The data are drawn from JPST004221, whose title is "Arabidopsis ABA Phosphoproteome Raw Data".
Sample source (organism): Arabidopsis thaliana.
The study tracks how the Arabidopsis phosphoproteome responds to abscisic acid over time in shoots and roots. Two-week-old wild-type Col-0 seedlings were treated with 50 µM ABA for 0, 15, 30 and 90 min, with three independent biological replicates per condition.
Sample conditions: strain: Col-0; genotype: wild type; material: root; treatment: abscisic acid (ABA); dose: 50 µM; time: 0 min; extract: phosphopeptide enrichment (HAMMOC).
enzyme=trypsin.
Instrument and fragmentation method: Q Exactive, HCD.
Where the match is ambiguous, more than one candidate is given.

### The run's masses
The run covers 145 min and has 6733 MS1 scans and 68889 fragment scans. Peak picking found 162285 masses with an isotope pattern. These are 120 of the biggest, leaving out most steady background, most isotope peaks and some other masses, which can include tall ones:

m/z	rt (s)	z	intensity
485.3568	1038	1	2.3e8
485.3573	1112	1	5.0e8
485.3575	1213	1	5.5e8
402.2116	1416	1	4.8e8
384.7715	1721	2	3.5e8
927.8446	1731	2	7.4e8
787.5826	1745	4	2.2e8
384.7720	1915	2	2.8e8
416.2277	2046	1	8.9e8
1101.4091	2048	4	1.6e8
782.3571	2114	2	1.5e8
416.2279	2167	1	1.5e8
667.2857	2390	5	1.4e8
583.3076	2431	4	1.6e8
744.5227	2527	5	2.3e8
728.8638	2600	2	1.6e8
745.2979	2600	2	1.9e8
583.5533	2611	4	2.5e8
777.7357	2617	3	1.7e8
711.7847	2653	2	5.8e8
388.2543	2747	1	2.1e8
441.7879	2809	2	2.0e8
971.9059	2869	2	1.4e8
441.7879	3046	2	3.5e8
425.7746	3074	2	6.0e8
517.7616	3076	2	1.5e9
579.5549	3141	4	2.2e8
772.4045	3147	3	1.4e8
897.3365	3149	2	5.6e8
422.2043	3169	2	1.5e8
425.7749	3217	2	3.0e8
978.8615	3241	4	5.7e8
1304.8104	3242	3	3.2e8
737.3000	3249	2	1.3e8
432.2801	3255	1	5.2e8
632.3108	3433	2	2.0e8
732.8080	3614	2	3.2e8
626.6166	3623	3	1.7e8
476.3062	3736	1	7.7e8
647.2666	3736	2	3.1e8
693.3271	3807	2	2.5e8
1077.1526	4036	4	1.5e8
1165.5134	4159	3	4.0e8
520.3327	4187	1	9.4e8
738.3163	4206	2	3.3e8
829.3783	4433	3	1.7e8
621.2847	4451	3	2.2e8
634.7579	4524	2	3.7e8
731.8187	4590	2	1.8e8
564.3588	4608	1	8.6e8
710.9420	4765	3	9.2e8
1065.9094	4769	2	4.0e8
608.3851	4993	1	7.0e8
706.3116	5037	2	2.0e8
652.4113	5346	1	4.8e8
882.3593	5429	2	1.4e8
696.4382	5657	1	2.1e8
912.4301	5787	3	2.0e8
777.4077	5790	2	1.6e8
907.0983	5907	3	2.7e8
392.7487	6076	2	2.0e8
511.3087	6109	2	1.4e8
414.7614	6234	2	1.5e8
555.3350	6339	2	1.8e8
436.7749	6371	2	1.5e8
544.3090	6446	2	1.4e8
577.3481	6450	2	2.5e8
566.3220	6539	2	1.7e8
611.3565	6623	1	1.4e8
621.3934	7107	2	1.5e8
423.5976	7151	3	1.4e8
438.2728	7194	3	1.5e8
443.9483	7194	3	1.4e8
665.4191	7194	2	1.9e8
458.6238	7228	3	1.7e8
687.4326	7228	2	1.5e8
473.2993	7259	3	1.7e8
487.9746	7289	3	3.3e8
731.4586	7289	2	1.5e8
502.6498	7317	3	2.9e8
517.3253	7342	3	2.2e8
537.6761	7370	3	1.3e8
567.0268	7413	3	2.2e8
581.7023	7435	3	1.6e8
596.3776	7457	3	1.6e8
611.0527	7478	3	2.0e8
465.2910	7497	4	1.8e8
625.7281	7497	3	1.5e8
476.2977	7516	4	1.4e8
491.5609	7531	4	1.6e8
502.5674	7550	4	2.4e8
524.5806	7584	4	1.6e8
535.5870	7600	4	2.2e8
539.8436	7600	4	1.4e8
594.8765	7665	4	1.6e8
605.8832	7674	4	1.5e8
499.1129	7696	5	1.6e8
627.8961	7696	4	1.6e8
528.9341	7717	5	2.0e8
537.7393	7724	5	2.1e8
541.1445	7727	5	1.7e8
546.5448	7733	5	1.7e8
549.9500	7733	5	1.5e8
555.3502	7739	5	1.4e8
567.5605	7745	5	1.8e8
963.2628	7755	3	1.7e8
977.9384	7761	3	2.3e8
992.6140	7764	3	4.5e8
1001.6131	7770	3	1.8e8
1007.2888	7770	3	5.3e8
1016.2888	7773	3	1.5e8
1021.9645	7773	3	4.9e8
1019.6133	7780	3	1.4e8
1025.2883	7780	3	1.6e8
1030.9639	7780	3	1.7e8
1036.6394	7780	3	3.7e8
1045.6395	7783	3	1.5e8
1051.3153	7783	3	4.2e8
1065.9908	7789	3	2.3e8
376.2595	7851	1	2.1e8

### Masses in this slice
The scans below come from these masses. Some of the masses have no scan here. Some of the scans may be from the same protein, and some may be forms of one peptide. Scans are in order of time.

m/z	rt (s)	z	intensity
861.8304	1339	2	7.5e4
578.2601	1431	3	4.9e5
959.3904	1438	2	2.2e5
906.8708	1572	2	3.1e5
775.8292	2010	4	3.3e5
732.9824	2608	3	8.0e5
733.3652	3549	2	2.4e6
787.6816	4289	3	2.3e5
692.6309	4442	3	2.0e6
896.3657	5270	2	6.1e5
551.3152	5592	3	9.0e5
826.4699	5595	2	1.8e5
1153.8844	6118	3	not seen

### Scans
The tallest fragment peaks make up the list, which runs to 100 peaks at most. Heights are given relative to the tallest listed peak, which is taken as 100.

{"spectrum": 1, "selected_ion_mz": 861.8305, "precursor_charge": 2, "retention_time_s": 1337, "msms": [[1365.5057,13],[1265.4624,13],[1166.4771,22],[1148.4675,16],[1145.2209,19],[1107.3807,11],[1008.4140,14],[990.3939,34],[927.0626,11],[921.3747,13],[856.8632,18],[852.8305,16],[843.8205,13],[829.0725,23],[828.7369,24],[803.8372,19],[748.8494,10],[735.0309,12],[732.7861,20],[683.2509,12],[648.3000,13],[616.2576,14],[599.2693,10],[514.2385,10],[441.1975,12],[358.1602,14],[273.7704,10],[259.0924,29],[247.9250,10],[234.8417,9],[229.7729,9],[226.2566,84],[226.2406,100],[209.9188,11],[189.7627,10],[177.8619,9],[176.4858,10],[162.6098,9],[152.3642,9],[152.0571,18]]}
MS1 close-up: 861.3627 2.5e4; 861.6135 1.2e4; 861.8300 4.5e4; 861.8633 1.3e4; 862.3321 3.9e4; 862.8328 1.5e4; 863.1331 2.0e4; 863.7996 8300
Top hit: EEVTGTSS(ph)GM(ox)GGETER
Confidence: 0.65
Lower-ranked matches: anything else (confidence 0.35)
Fragment ions:
mz,ion
648.3000,y6
1365.5057,y13
683.2509,y13^2
732.7861,y14^2
259.0924,b2
358.1602,b3
921.3747,y9-98
1008.4140,y10-98
1166.4771,y12-98
441.1975,b4-18
599.2693,b6-18
852.8305,precursor-18^2

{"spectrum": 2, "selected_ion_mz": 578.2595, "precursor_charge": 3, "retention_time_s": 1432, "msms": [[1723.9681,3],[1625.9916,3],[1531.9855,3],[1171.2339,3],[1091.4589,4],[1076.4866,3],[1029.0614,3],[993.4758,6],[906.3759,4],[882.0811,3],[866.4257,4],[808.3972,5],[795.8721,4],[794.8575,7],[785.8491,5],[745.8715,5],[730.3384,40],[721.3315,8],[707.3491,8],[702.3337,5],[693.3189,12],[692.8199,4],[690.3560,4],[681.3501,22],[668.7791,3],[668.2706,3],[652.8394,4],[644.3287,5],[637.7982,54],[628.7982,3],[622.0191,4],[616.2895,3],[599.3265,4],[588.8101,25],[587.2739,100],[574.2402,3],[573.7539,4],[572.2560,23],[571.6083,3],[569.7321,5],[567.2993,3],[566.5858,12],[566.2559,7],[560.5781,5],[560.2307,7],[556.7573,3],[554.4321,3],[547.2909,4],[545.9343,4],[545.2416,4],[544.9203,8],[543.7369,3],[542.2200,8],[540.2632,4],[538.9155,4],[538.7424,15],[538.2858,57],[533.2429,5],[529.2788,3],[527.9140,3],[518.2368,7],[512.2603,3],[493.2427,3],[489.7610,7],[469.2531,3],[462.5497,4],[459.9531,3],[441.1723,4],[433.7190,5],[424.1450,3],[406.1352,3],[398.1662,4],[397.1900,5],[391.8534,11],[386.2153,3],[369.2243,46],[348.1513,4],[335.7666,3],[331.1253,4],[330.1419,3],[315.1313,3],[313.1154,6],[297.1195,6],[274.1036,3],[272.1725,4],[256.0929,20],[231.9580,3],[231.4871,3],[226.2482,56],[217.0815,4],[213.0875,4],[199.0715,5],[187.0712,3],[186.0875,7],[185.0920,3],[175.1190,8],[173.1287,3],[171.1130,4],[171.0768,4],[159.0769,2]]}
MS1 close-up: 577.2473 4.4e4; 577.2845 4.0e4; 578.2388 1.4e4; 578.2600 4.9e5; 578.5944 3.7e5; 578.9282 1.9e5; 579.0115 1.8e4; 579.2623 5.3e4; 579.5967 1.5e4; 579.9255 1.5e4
Top hit: GSEGQTPPGESRT(ph)PPR
Confidence: 0.75
Lower-ranked matches: GSEGQTPPGES(ph)RTPPR (confidence 0.25)
Positional isomers that this scan does not fully resolve.
Fragment ions (best match):
mz,ion
175.1190,y1
272.1725,y2
369.2243,y3
397.1900,y6^2
1076.4866,y9
538.7424,y9^2
587.2739,y10^2
637.7982,y11^2
730.3384,y13^2
794.8575,y14^2
274.1036,b3
331.1253,b4
560.2307,b6
489.7610,y9-98^2
538.2858,y10-98^2
588.8101,y11-98^2
628.7982,y11-18^2
652.8394,y12-98^2
692.8199,y12-18^2
693.3189,y12-17^2
681.3501,y13-98^2
721.3315,y13-18^2
745.8715,y14-98^2
785.8491,y14-18^2
256.0929,b3-18
313.1154,b4-18
441.1723,b5-18
542.2200,b6-18
572.2560,precursor-18^3
159.0769,int EG-28
186.0875,int GQ
187.0712,int EG
199.0715,int SE-18
217.0815,int SE
297.1195,int EGQ-18
315.1313,int EGQ

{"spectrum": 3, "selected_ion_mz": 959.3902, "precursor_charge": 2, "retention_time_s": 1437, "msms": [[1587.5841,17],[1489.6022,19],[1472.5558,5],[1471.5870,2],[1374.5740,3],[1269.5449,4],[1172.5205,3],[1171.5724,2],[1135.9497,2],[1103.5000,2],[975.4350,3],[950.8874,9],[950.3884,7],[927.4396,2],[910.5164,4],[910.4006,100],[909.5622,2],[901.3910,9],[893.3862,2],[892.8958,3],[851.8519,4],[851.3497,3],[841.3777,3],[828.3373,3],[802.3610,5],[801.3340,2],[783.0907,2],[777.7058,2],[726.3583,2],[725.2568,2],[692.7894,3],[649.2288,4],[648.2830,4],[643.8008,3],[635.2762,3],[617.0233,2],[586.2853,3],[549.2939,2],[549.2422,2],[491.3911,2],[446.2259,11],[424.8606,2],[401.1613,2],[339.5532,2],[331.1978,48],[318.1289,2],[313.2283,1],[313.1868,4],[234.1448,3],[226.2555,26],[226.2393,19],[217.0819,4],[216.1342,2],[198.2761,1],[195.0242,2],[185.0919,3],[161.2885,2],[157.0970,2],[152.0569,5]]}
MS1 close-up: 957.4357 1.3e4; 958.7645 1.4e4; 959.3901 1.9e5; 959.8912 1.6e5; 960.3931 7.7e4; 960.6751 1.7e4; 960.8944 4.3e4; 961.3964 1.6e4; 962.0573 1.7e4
Top hit: SETTDDGLRQS(ph)SDDPSK
Confidence: 0.95
Lower-ranked matches: none
Fragment ions:
mz,ion
234.1448,y2
331.1978,y3
446.2259,y4
648.2830,y6
1269.5449,y11
635.2762,y11^2
692.7894,y12^2
851.3497,y15^2
217.0819,b2
318.1289,b3
649.2288,b6
975.4350,b9
1103.5000,b10
1472.5558,b13
1587.5841,b14
216.1342,y2-18
313.1868,y3-18
1171.5724,y11-98
586.2853,y11-98^2
643.8008,y12-98^2
802.3610,y15-98^2
1172.5205,b11-98
1374.5740,b13-98
1489.6022,b14-98
910.4006,precursor-98^2
950.3884,precursor-18^2
157.0970,int PS-28
185.0919,int PS
851.8519,y15^2+i
950.8874,precursor-18^2+i

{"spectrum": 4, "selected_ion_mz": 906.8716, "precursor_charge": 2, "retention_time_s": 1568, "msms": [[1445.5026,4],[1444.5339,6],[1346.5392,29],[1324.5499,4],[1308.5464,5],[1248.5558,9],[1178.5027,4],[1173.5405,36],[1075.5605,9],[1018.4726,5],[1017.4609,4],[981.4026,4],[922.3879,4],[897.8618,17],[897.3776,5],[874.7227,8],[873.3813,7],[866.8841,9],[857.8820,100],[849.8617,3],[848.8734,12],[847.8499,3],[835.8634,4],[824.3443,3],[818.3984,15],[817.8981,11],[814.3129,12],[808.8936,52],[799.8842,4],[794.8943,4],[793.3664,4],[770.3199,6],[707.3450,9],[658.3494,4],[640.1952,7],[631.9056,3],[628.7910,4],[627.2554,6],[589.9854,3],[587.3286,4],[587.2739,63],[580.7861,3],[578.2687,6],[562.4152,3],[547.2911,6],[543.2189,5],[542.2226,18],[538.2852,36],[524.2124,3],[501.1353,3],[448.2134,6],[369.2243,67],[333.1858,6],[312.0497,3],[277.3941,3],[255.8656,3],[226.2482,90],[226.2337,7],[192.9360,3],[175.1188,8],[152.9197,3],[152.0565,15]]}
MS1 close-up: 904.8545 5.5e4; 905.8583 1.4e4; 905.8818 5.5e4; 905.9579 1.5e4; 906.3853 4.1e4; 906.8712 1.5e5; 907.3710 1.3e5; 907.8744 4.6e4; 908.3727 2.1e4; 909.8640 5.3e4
Top hit: GSEGQT(ph)PPGESRT(ph)PPR
Confidence: 0.70
Lower-ranked matches: GSEGQT(ph)PPGES(ph)RTPPR (confidence 0.15)
Positional isomers that this scan does not fully resolve.
Fragment ions (best match):
mz,ion
175.1188,y1
369.2243,y3
793.3664,y6
1173.5405,y10
587.2739,y10^2
770.3199,y13^2
640.1952,b6
1075.5605,y10-98
538.2852,y10-98^2
578.2687,y10-18^2
628.7910,y11-98^2
542.2226,b6-98
922.3879,b10-98
1346.5392,b13-98
857.8820,precursor-98^2
897.8618,precursor-18^2

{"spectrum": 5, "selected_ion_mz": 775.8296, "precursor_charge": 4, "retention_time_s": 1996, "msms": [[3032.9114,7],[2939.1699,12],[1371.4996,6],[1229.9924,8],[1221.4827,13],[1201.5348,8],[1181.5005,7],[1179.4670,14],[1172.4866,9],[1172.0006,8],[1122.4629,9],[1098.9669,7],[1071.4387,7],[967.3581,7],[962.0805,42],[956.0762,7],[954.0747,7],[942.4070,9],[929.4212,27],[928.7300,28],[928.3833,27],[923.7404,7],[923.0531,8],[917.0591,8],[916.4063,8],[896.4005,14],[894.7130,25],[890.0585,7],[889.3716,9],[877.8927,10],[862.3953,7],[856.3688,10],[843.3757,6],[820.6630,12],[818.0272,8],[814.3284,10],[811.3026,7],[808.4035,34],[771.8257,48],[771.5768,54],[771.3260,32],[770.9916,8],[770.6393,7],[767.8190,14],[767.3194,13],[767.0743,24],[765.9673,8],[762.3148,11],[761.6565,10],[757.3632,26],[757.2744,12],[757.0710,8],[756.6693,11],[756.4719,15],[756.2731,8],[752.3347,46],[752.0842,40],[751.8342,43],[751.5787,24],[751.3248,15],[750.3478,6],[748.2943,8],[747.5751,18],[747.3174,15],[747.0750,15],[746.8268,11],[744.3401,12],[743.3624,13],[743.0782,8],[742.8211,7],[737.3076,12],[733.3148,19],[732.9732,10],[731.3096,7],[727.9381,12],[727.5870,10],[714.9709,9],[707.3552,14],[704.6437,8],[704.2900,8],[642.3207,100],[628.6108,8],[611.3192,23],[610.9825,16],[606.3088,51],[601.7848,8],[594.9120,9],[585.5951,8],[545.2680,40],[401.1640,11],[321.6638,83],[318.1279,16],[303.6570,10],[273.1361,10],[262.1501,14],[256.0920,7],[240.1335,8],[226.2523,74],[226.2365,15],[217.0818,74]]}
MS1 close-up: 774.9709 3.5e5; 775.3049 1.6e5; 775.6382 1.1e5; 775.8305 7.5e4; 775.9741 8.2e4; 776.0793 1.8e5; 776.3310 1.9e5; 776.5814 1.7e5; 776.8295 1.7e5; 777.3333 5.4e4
Top hit: SETTDDGLRQS(ph)SDDPSKGSEGQTPPGESR
Confidence: 0.40
Lower-ranked matches: SETTDDGLRQSS(ph)DDPSKGSEGQTPPGESR (confidence 0.30); SETT(ph)DDGLRQSSDDPSKGSEGQTPPGESR (confidence 0.15); anything else (confidence 0.15)
Positional isomers that this scan does not fully resolve.
Fragment ions (best match):
mz,ion
262.1501,y2
545.2680,y5
273.1361,y5^2
642.3207,y6
321.6638,y6^2
743.3624,y7
1201.5348,y12
757.3632,y15^2
818.0272,y23^3
856.3688,y24^3
894.7130,y25^3
928.3833,y26^3
962.0805,y27^3
217.0818,b2
318.1279,b3
1179.4670,b22^2
1229.9924,b23^2
401.1640,b4-18
1221.4827,b23-17^2
751.3248,precursor-98^4
771.3260,precursor-18^4
771.5768,precursor-17^4
751.5787,precursor-98^4+i
751.8342,precursor-98^4+2i
752.0842,precursor-98^4+3i
771.8257,precursor-17^4+i

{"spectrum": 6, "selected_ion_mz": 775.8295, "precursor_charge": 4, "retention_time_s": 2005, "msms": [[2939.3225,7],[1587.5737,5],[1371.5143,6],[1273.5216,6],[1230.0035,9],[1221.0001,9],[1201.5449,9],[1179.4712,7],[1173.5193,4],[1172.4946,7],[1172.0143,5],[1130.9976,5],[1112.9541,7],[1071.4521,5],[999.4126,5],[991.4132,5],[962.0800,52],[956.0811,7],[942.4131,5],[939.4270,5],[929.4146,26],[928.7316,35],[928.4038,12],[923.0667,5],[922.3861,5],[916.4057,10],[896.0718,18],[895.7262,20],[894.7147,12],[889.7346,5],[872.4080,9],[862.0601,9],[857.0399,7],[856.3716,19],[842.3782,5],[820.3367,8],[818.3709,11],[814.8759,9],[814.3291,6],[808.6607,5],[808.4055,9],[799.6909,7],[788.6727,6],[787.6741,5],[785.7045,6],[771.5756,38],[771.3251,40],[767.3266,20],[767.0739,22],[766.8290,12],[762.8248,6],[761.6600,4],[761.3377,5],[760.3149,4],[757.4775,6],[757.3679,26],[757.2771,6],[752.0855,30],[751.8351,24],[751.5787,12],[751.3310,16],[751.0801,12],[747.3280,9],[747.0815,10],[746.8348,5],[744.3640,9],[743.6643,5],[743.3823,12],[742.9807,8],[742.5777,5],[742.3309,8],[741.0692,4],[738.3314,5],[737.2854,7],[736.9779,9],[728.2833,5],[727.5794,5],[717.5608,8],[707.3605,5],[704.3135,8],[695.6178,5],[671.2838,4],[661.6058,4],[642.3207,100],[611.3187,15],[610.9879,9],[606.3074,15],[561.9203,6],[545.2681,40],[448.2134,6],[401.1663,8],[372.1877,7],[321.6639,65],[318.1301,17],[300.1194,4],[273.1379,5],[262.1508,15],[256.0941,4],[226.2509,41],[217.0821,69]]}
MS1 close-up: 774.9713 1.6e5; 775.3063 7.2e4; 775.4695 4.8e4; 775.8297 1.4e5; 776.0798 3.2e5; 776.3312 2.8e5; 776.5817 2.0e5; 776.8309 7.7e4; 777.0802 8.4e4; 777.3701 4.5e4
Top hit: SETTDDGLRQS(ph)SDDPSKGSEGQTPPGESR
Confidence: 0.50
Lower-ranked matches: SETTDDGLRQSS(ph)DDPSKGSEGQTPPGESR (confidence 0.40); SETT(ph)DDGLRQSSDDPSKGSEGQTPPGESR (confidence 0.05)
Positional isomers that this scan does not fully resolve.
Fragment ions (best match):
mz,ion
262.1508,y2
448.2134,y4
545.2681,y5
273.1379,y5^2
642.3207,y6
321.6639,y6^2
372.1877,y7^2
1201.5449,y12
757.3679,y15^2
814.8759,y16^2
999.4126,y19^2
856.3716,y24^3
894.7147,y25^3
928.4038,y26^3
962.0800,y27^3
217.0821,b2
318.1301,b3
1587.5737,b14
1179.4712,b22^2
1230.0035,b23^2
820.3367,b23^3
300.1194,b3-18
401.1663,b4-18
1221.0001,b23-18^2
751.3310,precursor-98^4
771.3251,precursor-18^4
771.5756,precursor-17^4
751.5787,precursor-98^4+i
751.8351,precursor-98^4+2i
752.0855,precursor-98^4+3i
928.7316,y26^3+i

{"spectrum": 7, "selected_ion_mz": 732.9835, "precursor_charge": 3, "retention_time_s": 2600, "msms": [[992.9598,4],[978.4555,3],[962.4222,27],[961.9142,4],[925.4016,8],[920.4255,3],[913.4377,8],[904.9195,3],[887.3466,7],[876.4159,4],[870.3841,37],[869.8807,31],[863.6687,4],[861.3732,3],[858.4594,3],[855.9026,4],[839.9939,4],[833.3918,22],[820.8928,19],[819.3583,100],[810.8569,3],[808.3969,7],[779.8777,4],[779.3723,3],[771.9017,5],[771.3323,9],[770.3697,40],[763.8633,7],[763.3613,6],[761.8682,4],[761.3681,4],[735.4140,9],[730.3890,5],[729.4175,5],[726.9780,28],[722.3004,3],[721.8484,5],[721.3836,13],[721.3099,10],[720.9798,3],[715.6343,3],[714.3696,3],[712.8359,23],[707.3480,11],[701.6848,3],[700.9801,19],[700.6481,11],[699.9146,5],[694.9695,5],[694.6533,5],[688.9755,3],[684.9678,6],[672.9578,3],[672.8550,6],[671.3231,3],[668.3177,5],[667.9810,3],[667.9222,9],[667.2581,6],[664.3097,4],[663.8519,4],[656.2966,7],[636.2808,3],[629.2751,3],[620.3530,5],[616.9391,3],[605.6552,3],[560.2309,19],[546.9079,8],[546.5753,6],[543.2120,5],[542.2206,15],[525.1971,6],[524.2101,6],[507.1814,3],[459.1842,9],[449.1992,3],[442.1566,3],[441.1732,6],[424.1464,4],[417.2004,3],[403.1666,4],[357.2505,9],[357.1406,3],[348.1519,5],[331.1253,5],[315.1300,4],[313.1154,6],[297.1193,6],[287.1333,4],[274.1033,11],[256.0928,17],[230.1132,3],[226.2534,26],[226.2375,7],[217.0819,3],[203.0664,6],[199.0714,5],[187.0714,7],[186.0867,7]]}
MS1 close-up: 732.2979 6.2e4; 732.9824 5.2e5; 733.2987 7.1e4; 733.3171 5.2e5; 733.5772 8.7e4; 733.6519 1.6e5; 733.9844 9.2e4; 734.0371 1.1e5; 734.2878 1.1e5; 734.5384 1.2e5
Top hit: GSEGQTPPGESRT(ph)PPRSVT(ph)P
Confidence: 0.40
Lower-ranked matches: GSEGQTPPGES(ph)RTPPRSVT(ph)P (confidence 0.25); GSEGQTPPGESRT(ph)PPRS(ph)VTP (confidence 0.15); GSEGQTPPGES(ph)RTPPRS(ph)VTP (confidence 0.10)
Positional isomers that this scan does not fully resolve.
Fragment ions (best match):
mz,ion
833.3918,y7
417.2004,y7^2
629.2751,y10^2
722.3004,y12^2
819.3583,y14^2
869.8807,y15^2
962.4222,y17^2
684.9678,y18^3
274.1033,b3
331.1253,b4
459.1842,b5
560.2309,b6
735.4140,y7-98
721.8484,y13-98^2
770.3697,y14-98^2
820.8928,y15-98^2
861.3732,y15-17^2
925.4016,y16-17^2
913.4377,y17-98^2
256.0928,b3-18
313.1154,b4-18
441.1732,b5-18
442.1566,b5-17
542.2206,b6-18
726.9780,precursor-18^3
186.0867,int GQ
187.0714,int EG
199.0714,int SE-18
217.0819,int SE
230.1132,int QT
287.1333,int GQT
297.1193,int EGQ-18
315.1300,int EGQ
870.3841,y15^2+i

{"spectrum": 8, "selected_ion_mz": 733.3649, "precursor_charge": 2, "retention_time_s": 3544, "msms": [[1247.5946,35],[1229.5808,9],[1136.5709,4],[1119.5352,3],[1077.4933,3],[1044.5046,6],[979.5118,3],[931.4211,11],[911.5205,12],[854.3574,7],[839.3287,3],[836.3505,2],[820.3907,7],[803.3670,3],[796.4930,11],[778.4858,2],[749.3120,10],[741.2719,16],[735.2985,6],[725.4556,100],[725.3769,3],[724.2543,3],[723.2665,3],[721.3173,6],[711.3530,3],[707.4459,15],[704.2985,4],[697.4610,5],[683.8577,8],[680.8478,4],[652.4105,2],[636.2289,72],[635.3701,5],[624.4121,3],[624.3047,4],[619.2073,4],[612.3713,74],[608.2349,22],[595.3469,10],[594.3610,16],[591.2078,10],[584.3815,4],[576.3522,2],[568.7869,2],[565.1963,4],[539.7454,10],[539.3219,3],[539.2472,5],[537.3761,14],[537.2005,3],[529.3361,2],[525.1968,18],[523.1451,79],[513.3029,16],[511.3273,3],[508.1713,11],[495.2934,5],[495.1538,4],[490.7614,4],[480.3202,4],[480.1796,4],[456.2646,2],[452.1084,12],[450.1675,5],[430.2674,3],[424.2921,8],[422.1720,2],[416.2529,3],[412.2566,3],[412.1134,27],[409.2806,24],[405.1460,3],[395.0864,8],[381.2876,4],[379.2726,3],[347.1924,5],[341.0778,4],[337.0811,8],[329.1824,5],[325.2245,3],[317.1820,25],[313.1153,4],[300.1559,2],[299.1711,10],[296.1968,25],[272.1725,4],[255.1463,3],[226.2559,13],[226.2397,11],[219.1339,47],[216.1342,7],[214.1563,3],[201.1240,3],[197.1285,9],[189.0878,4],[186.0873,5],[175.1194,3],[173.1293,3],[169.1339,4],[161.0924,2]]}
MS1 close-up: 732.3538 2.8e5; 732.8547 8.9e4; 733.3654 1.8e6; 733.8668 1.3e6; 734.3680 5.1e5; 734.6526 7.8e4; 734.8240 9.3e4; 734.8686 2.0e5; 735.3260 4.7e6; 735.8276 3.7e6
Top hit: TSKPVVIADC(triox)GQIS
Confidence: 0.90
Lower-ranked matches: none
Fragment ions:
mz,ion
219.1339,y2
347.1924,y3
741.2719,y7
854.3574,y8
189.0878,b2
317.1820,b3
513.3029,b5
612.3713,b6
725.4556,b7
796.4930,b8
911.5205,b9
456.2646,b9^2
1119.5352,b11
1247.5946,b12
624.3047,b12^2
680.8478,b13^2
201.1240,y2-18
329.1824,y3-18
537.2005,y5-18
723.2665,y7-18
836.3505,y8-18
299.1711,b3-18
300.1559,b3-17
495.2934,b5-18
594.3610,b6-18
595.3469,b6-17
707.4459,b7-18
778.4858,b8-18
1044.5046,b10-18
1229.5808,b12-18
161.0924,a2
697.4610,a7
169.1339,int PV-28
186.0873,int GQ
197.1285,int PV
216.1342,int SK
296.1968,int PVV
325.2245,int KPV
337.0811,int C(triox)GQ
395.0864,int ADC(triox)G
409.2806,int PVVI
412.2566,int SKPV
424.2921,int KPVV
450.1675,int C(triox)GQI
452.1084,int DC(triox)GQ
480.3202,int PVVIA

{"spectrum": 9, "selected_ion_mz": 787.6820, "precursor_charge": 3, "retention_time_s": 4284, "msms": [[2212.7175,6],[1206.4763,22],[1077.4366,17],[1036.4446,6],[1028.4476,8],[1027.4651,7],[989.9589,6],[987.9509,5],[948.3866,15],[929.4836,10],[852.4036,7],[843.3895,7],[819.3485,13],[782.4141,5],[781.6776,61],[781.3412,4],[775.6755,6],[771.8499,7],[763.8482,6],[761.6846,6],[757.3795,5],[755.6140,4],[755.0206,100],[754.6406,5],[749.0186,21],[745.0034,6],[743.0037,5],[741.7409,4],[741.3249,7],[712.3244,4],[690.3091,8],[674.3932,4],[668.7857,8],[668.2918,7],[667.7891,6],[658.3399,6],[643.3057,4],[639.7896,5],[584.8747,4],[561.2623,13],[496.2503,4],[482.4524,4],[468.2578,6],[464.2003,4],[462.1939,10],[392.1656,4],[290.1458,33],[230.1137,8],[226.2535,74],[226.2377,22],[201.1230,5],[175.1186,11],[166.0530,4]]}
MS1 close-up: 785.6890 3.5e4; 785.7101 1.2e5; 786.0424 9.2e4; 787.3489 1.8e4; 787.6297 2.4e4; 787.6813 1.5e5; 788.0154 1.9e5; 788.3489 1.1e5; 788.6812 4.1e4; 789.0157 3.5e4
Top hit: ERLS(ph)SLNFKEEEEEVGDDR
Confidence: 0.60
Lower-ranked matches: ERLSS(ph)LNFKEEEEEVGDDR (confidence 0.35)
Positional isomers that this scan does not fully resolve.
Fragment ions (best match):
mz,ion
175.1186,y1
290.1458,y2
462.1939,y4
561.2623,y5
690.3091,y6
819.3485,y7
948.3866,y8
1077.4366,y9
1206.4763,y10
667.7891,y11^2
741.3249,y12^2
1027.4651,b8
771.8499,b12^2
1036.4446,b17^2
468.2578,b4-98
782.4141,b7-98
929.4836,b8-98
658.3399,b11-98^2
755.0206,precursor-98^3
781.6776,precursor-18^3
201.1230,int SL
668.2918,y11^2+i

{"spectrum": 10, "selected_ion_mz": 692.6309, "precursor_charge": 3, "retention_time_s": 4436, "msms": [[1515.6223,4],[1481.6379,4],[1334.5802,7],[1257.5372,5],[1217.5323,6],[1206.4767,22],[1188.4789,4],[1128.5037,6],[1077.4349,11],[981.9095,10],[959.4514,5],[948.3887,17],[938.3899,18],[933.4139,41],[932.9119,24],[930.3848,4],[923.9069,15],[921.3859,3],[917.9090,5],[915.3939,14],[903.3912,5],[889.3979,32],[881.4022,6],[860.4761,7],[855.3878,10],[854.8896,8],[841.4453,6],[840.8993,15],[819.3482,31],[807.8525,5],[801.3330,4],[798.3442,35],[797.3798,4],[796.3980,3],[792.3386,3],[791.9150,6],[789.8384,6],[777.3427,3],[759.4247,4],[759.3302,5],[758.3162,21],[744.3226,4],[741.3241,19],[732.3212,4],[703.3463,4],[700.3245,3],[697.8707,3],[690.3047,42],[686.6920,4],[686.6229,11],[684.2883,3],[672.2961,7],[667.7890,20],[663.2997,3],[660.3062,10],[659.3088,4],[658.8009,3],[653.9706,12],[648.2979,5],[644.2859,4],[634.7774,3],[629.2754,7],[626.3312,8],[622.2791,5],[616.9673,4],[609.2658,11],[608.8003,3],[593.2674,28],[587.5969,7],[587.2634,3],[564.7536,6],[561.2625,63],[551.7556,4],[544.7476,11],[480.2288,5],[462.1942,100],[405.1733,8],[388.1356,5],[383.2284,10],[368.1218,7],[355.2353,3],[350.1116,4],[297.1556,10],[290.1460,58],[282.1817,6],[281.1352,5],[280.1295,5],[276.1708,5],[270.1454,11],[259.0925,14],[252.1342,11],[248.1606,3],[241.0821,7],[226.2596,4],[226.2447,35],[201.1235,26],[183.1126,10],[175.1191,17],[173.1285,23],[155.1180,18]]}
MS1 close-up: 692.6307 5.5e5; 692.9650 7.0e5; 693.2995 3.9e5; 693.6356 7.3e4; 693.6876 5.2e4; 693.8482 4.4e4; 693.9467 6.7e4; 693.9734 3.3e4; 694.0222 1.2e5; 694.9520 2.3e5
Top hit: LSS(ph)LNFKEEEEEVGDDR
Confidence: 0.99
Lower-ranked matches: none
Fragment ions:
mz,ion
175.1191,y1
290.1460,y2
405.1733,y3
462.1942,y4
561.2625,y5
281.1352,y5^2
690.3047,y6
819.3482,y7
948.3887,y8
1077.4349,y9
1206.4767,y10
1334.5802,y11
667.7890,y11^2
1481.6379,y12
741.3241,y12^2
798.3442,y13^2
854.8896,y14^2
938.3899,y15^2
981.9095,y16^2
201.1235,b2
368.1218,b3
1128.5037,b9
564.7536,b9^2
1257.5372,b10
629.2754,b10^2
1515.6223,b12
758.3162,b12^2
807.8525,b13^2
672.2961,y6-18
801.3330,y7-18
930.3848,y8-18
732.3212,y12-18^2
789.8384,y13-17^2
889.3979,y15-98^2
932.9119,y16-98^2
183.1126,b2-18
270.1454,b3-98
350.1116,b3-18
383.2284,b4-98
173.1285,a2
686.6229,precursor-18^3
241.0821,int EE-18
259.0925,int EE
276.1708,int FK
388.1356,int EEE
855.3878,y14^2+i
933.4139,y16-98^2+i

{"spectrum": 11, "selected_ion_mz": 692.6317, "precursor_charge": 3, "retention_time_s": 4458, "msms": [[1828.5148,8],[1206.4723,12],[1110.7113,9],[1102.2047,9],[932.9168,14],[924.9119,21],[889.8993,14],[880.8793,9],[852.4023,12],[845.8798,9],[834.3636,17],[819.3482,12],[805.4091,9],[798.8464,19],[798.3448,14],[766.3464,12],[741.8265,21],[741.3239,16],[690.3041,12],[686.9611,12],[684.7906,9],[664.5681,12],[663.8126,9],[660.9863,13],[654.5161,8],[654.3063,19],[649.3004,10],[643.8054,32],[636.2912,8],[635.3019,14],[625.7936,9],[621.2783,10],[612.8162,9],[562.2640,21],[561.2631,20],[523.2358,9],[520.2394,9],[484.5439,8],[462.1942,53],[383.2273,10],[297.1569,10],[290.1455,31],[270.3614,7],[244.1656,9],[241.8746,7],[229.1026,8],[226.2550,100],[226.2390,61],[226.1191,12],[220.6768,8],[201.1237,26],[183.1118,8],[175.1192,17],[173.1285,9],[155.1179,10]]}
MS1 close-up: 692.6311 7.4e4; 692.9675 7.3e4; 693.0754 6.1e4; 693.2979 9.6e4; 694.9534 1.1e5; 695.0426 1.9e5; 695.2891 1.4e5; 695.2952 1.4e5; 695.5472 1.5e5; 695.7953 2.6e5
Same precursor as scan 10 and at about the same time. The peaks in common include scan 10's y2, y4, y5, y6, y7, y10, y12^2 and y13^2.
Top hit: LSS(ph)LNFKEEEEEVGDDR
Confidence: 0.85
Lower-ranked matches: LS(ph)SLNFKEEEEEVGDDR (confidence 0.15)
Positional isomers that this scan does not fully resolve.
Fragment ions (best match):
mz,ion
175.1192,y1
290.1455,y2
462.1942,y4
561.2631,y5
690.3041,y6
819.3482,y7
1206.4723,y10
741.3239,y12^2
798.3448,y13^2
201.1237,b2
845.8798,y14-18^2
932.9168,y16-98^2
183.1118,b2-18
383.2273,b4-98
852.4023,b7-18
684.7906,b11-18^2
798.8464,b13-18^2
173.1285,a2
686.9611,precursor-17^3
741.8265,y12^2+i

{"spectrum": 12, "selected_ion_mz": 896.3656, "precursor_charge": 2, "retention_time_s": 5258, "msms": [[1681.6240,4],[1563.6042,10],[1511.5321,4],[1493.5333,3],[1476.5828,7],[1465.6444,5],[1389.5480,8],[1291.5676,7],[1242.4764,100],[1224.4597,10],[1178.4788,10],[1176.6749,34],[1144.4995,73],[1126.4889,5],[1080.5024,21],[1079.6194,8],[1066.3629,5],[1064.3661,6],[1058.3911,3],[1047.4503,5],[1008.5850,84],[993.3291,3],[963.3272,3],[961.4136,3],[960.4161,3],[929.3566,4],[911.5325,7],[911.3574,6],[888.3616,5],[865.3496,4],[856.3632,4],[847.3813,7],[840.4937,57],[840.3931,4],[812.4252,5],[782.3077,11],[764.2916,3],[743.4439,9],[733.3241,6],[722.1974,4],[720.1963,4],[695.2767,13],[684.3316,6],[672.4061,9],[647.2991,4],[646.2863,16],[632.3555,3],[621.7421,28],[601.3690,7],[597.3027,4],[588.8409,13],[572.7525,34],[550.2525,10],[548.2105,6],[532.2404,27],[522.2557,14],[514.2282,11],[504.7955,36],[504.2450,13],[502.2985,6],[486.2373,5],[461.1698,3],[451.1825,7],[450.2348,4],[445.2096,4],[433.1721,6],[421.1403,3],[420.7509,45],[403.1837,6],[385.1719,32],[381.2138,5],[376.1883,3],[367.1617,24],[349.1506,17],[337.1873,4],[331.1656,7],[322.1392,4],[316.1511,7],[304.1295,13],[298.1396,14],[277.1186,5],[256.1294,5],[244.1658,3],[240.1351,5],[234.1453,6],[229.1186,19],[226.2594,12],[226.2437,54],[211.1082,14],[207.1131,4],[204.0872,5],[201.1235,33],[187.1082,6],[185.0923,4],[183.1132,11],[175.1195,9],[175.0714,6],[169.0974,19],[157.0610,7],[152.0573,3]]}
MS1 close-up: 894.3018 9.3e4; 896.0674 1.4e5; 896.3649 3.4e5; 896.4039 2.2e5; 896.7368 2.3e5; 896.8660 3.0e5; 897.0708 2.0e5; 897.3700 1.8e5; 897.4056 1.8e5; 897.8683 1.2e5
Top hit: EVSSFPSEM(ox)SFS(ph)FSK
Confidence: 0.95
Lower-ranked matches: none
Fragment ions:
mz,ion
234.1453,y2
381.2138,y3
548.2105,y4
695.2767,y5
782.3077,y6
929.3566,y7
1058.3911,y8
1242.4764,y10
621.7421,y10^2
1389.5480,y11
1476.5828,y12
1563.6042,y13
229.1186,b2
316.1511,b3
403.1837,b4
550.2525,b5
647.2991,b6
450.2348,y4-98
597.3027,y5-98
684.3316,y6-98
865.3496,y7-64
960.4161,y8-98
1047.4503,y9-98
1144.4995,y10-98
1178.4788,y10-64
1224.4597,y10-18
572.7525,y10-98^2
1291.5676,y11-98
646.2863,y11-98^2
1465.6444,y13-98
733.3241,y13-98^2
211.1082,b2-18
298.1396,b3-18
385.1719,b4-18
532.2404,b5-18
201.1235,a2
522.2557,a5
847.3813,precursor-98^2
157.0610,int SS-18
169.0974,int VS-18
175.0714,int SS
185.0923,int PS
187.1082,int VS
304.1295,int SSF-18
322.1392,int SSF
461.1698,int PSEM(ox)
961.4136,y8-98+i

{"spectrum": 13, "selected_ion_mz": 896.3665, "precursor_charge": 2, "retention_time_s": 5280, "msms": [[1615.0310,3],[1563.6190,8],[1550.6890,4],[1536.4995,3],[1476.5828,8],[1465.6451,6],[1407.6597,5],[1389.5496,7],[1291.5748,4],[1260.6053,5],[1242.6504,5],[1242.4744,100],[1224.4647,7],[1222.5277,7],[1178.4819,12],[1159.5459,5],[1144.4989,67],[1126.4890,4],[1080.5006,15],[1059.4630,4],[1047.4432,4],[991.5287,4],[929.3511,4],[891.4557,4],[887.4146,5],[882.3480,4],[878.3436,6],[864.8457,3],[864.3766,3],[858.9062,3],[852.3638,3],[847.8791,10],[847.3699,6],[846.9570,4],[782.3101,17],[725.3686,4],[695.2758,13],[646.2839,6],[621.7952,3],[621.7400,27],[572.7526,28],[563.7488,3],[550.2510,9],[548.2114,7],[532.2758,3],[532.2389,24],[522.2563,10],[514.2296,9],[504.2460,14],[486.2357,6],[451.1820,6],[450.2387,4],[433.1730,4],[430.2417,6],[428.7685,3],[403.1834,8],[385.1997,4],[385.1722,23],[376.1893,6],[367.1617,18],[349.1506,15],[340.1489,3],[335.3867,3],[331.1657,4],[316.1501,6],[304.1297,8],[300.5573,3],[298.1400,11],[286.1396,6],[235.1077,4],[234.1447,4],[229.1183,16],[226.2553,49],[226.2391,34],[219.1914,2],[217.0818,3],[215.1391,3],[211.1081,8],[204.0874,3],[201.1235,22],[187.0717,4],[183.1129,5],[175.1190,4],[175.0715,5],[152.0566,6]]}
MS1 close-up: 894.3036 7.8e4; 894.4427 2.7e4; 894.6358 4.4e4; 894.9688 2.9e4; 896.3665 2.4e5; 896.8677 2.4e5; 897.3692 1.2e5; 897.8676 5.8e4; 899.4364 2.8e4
Same precursor as scan 12 and at about the same time. Shared peaks include that scan's y5, y6, y7, y10, y10^2, y11, y12 and y13.
Top hit: EVSSFPSEM(ox)SFS(ph)FSK
Confidence: 0.65
Lower-ranked matches: EVSSFPSEM(ox)SFSFS(ph)K (confidence 0.30)
Positional isomers that this scan does not fully resolve.
Fragment ions (best match):
mz,ion
234.1447,y2
548.2114,y4
695.2758,y5
782.3101,y6
929.3511,y7
1242.4744,y10
621.7400,y10^2
1389.5496,y11
1476.5828,y12
1563.6190,y13
229.1183,b2
316.1501,b3
403.1834,b4
550.2510,b5
450.2387,y4-98
1047.4432,y9-98
1144.4989,y10-98
1178.4819,y10-64
1224.4647,y10-18
572.7526,y10-98^2
1291.5748,y11-98
646.2839,y11-98^2
1465.6451,y13-98
211.1081,b2-18
298.1400,b3-18
385.1722,b4-18
532.2389,b5-18
201.1235,a2
522.2563,a5
847.3699,precursor-98^2
175.0715,int SS
217.0818,int SE
235.1077,int SF
847.8791,precursor-98^2+i

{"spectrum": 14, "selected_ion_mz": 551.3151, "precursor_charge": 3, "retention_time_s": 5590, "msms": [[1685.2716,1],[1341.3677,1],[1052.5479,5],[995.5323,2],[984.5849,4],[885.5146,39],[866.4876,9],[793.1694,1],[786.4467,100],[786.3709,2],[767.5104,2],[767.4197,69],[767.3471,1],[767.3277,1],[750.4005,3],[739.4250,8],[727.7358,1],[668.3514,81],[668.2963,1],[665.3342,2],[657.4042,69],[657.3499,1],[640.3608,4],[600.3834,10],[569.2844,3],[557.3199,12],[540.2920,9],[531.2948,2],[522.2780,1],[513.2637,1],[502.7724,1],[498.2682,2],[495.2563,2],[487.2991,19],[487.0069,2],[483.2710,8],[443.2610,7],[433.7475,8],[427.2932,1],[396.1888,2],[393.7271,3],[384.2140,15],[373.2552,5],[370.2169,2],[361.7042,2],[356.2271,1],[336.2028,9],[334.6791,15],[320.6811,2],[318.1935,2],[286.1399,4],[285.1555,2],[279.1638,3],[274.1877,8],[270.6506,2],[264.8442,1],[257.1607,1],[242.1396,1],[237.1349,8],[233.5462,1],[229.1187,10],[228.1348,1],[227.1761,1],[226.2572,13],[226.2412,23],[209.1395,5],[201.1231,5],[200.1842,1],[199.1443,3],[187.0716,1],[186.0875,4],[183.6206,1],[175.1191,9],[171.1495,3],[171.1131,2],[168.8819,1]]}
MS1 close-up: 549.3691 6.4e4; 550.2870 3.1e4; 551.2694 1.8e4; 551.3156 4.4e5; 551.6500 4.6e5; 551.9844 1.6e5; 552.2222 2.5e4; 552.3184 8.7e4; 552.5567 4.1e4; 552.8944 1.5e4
Top hit: HVVFGQVVEGLNVVR
Confidence: 0.99
Lower-ranked matches: none
Fragment ions:
mz,ion
175.1191,y1
274.1877,y2
373.2552,y3
487.2991,y4
600.3834,y5
657.4042,y6
786.4467,y7
393.7271,y7^2
885.5146,y8
443.2610,y8^2
984.5849,y9
237.1349,b2
336.2028,b3
483.2710,b4
242.1396,b4^2
540.2920,b5
270.6506,b5^2
668.3514,b6
334.6791,b6^2
767.4197,b7
384.2140,b7^2
866.4876,b8
433.7475,b8^2
995.5323,b9
498.2682,b9^2
1052.5479,b10
257.1607,y2-17
356.2271,y3-17
318.1935,b3-18
522.2780,b5-18
750.4005,b7-17
209.1395,a2
640.3608,a6
739.4250,a7
171.1131,int GL
171.1495,int VV-28
186.0875,int GQ
187.0716,int EG
199.1443,int VV
201.1231,int VE-28
228.1348,int QV
229.1187,int VE
285.1555,int GQV
286.1399,int VEG

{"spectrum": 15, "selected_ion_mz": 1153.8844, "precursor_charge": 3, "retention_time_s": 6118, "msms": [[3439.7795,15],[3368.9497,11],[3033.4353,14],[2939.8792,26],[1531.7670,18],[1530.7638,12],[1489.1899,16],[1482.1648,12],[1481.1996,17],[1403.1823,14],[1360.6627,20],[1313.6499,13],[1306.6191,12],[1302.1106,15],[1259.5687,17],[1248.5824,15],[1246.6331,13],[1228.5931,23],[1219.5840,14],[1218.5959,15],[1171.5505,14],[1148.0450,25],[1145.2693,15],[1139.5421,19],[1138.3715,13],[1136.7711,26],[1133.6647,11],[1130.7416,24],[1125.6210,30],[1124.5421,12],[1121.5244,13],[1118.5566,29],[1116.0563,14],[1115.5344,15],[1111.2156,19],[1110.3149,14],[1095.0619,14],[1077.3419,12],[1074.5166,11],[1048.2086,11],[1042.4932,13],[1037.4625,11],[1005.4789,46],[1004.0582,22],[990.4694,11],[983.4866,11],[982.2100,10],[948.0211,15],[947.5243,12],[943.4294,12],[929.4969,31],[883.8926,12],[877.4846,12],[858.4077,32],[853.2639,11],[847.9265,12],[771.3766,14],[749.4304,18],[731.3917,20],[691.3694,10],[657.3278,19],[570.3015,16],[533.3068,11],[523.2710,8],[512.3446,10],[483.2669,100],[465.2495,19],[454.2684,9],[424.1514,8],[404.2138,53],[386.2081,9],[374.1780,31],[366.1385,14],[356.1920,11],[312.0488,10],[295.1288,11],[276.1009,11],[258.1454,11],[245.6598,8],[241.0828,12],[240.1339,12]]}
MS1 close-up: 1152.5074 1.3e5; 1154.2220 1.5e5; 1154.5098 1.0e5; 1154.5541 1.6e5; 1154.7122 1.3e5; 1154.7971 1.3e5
Top hit: ASNILLHPN(deam)QDTC(cam)VSDYGLNQLFSNSSPPNR
Confidence: 0.50
Lower-ranked matches: ASNILLHPNQDTC(cam)VSDYGLNQLFSNSSPPNR as its M+1 isotope (confidence 0.25); ASNILLHPNQ(deam)DTC(cam)VSDYGLNQLFSNSSPPNR (confidence 0.05); anything else (confidence 0.20)
Fragment ions (best match):
mz,ion
483.2669,y4
570.3015,y5
657.3278,y6
771.3766,y7
858.4077,y8
1005.4789,y9
1118.5566,y10
1246.6331,y11
1360.6627,y12
1530.7638,y14
1481.1996,y26^2
386.2081,b4
749.4304,b7
883.8926,b16^2
1171.5505,b21^2
1489.1899,b27^2
1228.5931,y11-18
1219.5840,b22-17^2
356.1920,int LNQ
1531.7670,y14+i

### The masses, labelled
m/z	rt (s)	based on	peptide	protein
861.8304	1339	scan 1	EEVTGTSS(ph)GM(ox)GGETER (uncertain)	At2g26730, if the peptide is right
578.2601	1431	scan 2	GSEGQTPPGESRT(ph)PPR (site uncertain)	At2g26730
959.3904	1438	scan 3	SETTDDGLRQS(ph)SDDPSK	At2g26730
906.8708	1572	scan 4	GSEGQT(ph)PPGESRT(ph)PPR (site uncertain)	At2g26730
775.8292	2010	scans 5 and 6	SETTDDGLRQS(ph)SDDPSKGSEGQTPPGESR (site uncertain)	At2g26730
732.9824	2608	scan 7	GSEGQTPPGESRT(ph)PPRSVT(ph)P (site uncertain)	At2g26730
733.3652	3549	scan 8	TSKPVVIADC(triox)GQIS	CYP19-1
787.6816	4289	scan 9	ERLS(ph)SLNFKEEEEEVGDDR (site uncertain)	Transmembrane protein (A0A178WQ87)
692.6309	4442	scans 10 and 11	LSS(ph)LNFKEEEEEVGDDR	Transmembrane protein (A0A178WQ87)
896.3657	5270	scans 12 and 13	EVSSFPSEM(ox)SFS(ph)FSK	Transmembrane protein (A0A178WQ87)
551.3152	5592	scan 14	HVVFGQVVEGLNVVR	CYP19-1
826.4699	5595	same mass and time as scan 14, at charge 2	HVVFGQVVEGLNVVR	CYP19-1
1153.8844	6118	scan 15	ASNILLHPN(deam)QDTC(cam)VSDYGLNQLFSNSSPPNR (uncertain)	At2g26730, if the peptide is right

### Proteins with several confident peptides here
- Scans 2, 3, 4, 5, 6 and 7: 4 peptides of Probable inactive receptor kinase At2g26730 (At2g26730, O48788). These scans cover residues 622-658 of its 658 residues. Scans 1 and 15 may belong here too.
- Scans 8 and 14: 2 peptides of Peptidyl-prolyl cis-trans isomerase CYP19-1 (CYP19-1, Q38900). These scans cover residues 134-148 and 160-173 of its 173 residues.
- Scans 9, 10, 11, 12 and 13: 3 peptides of Transmembrane protein (AXX17_At1g17390, A0A178WQ87). These scans cover residues 730-748 and 751-765 of its 850 residues.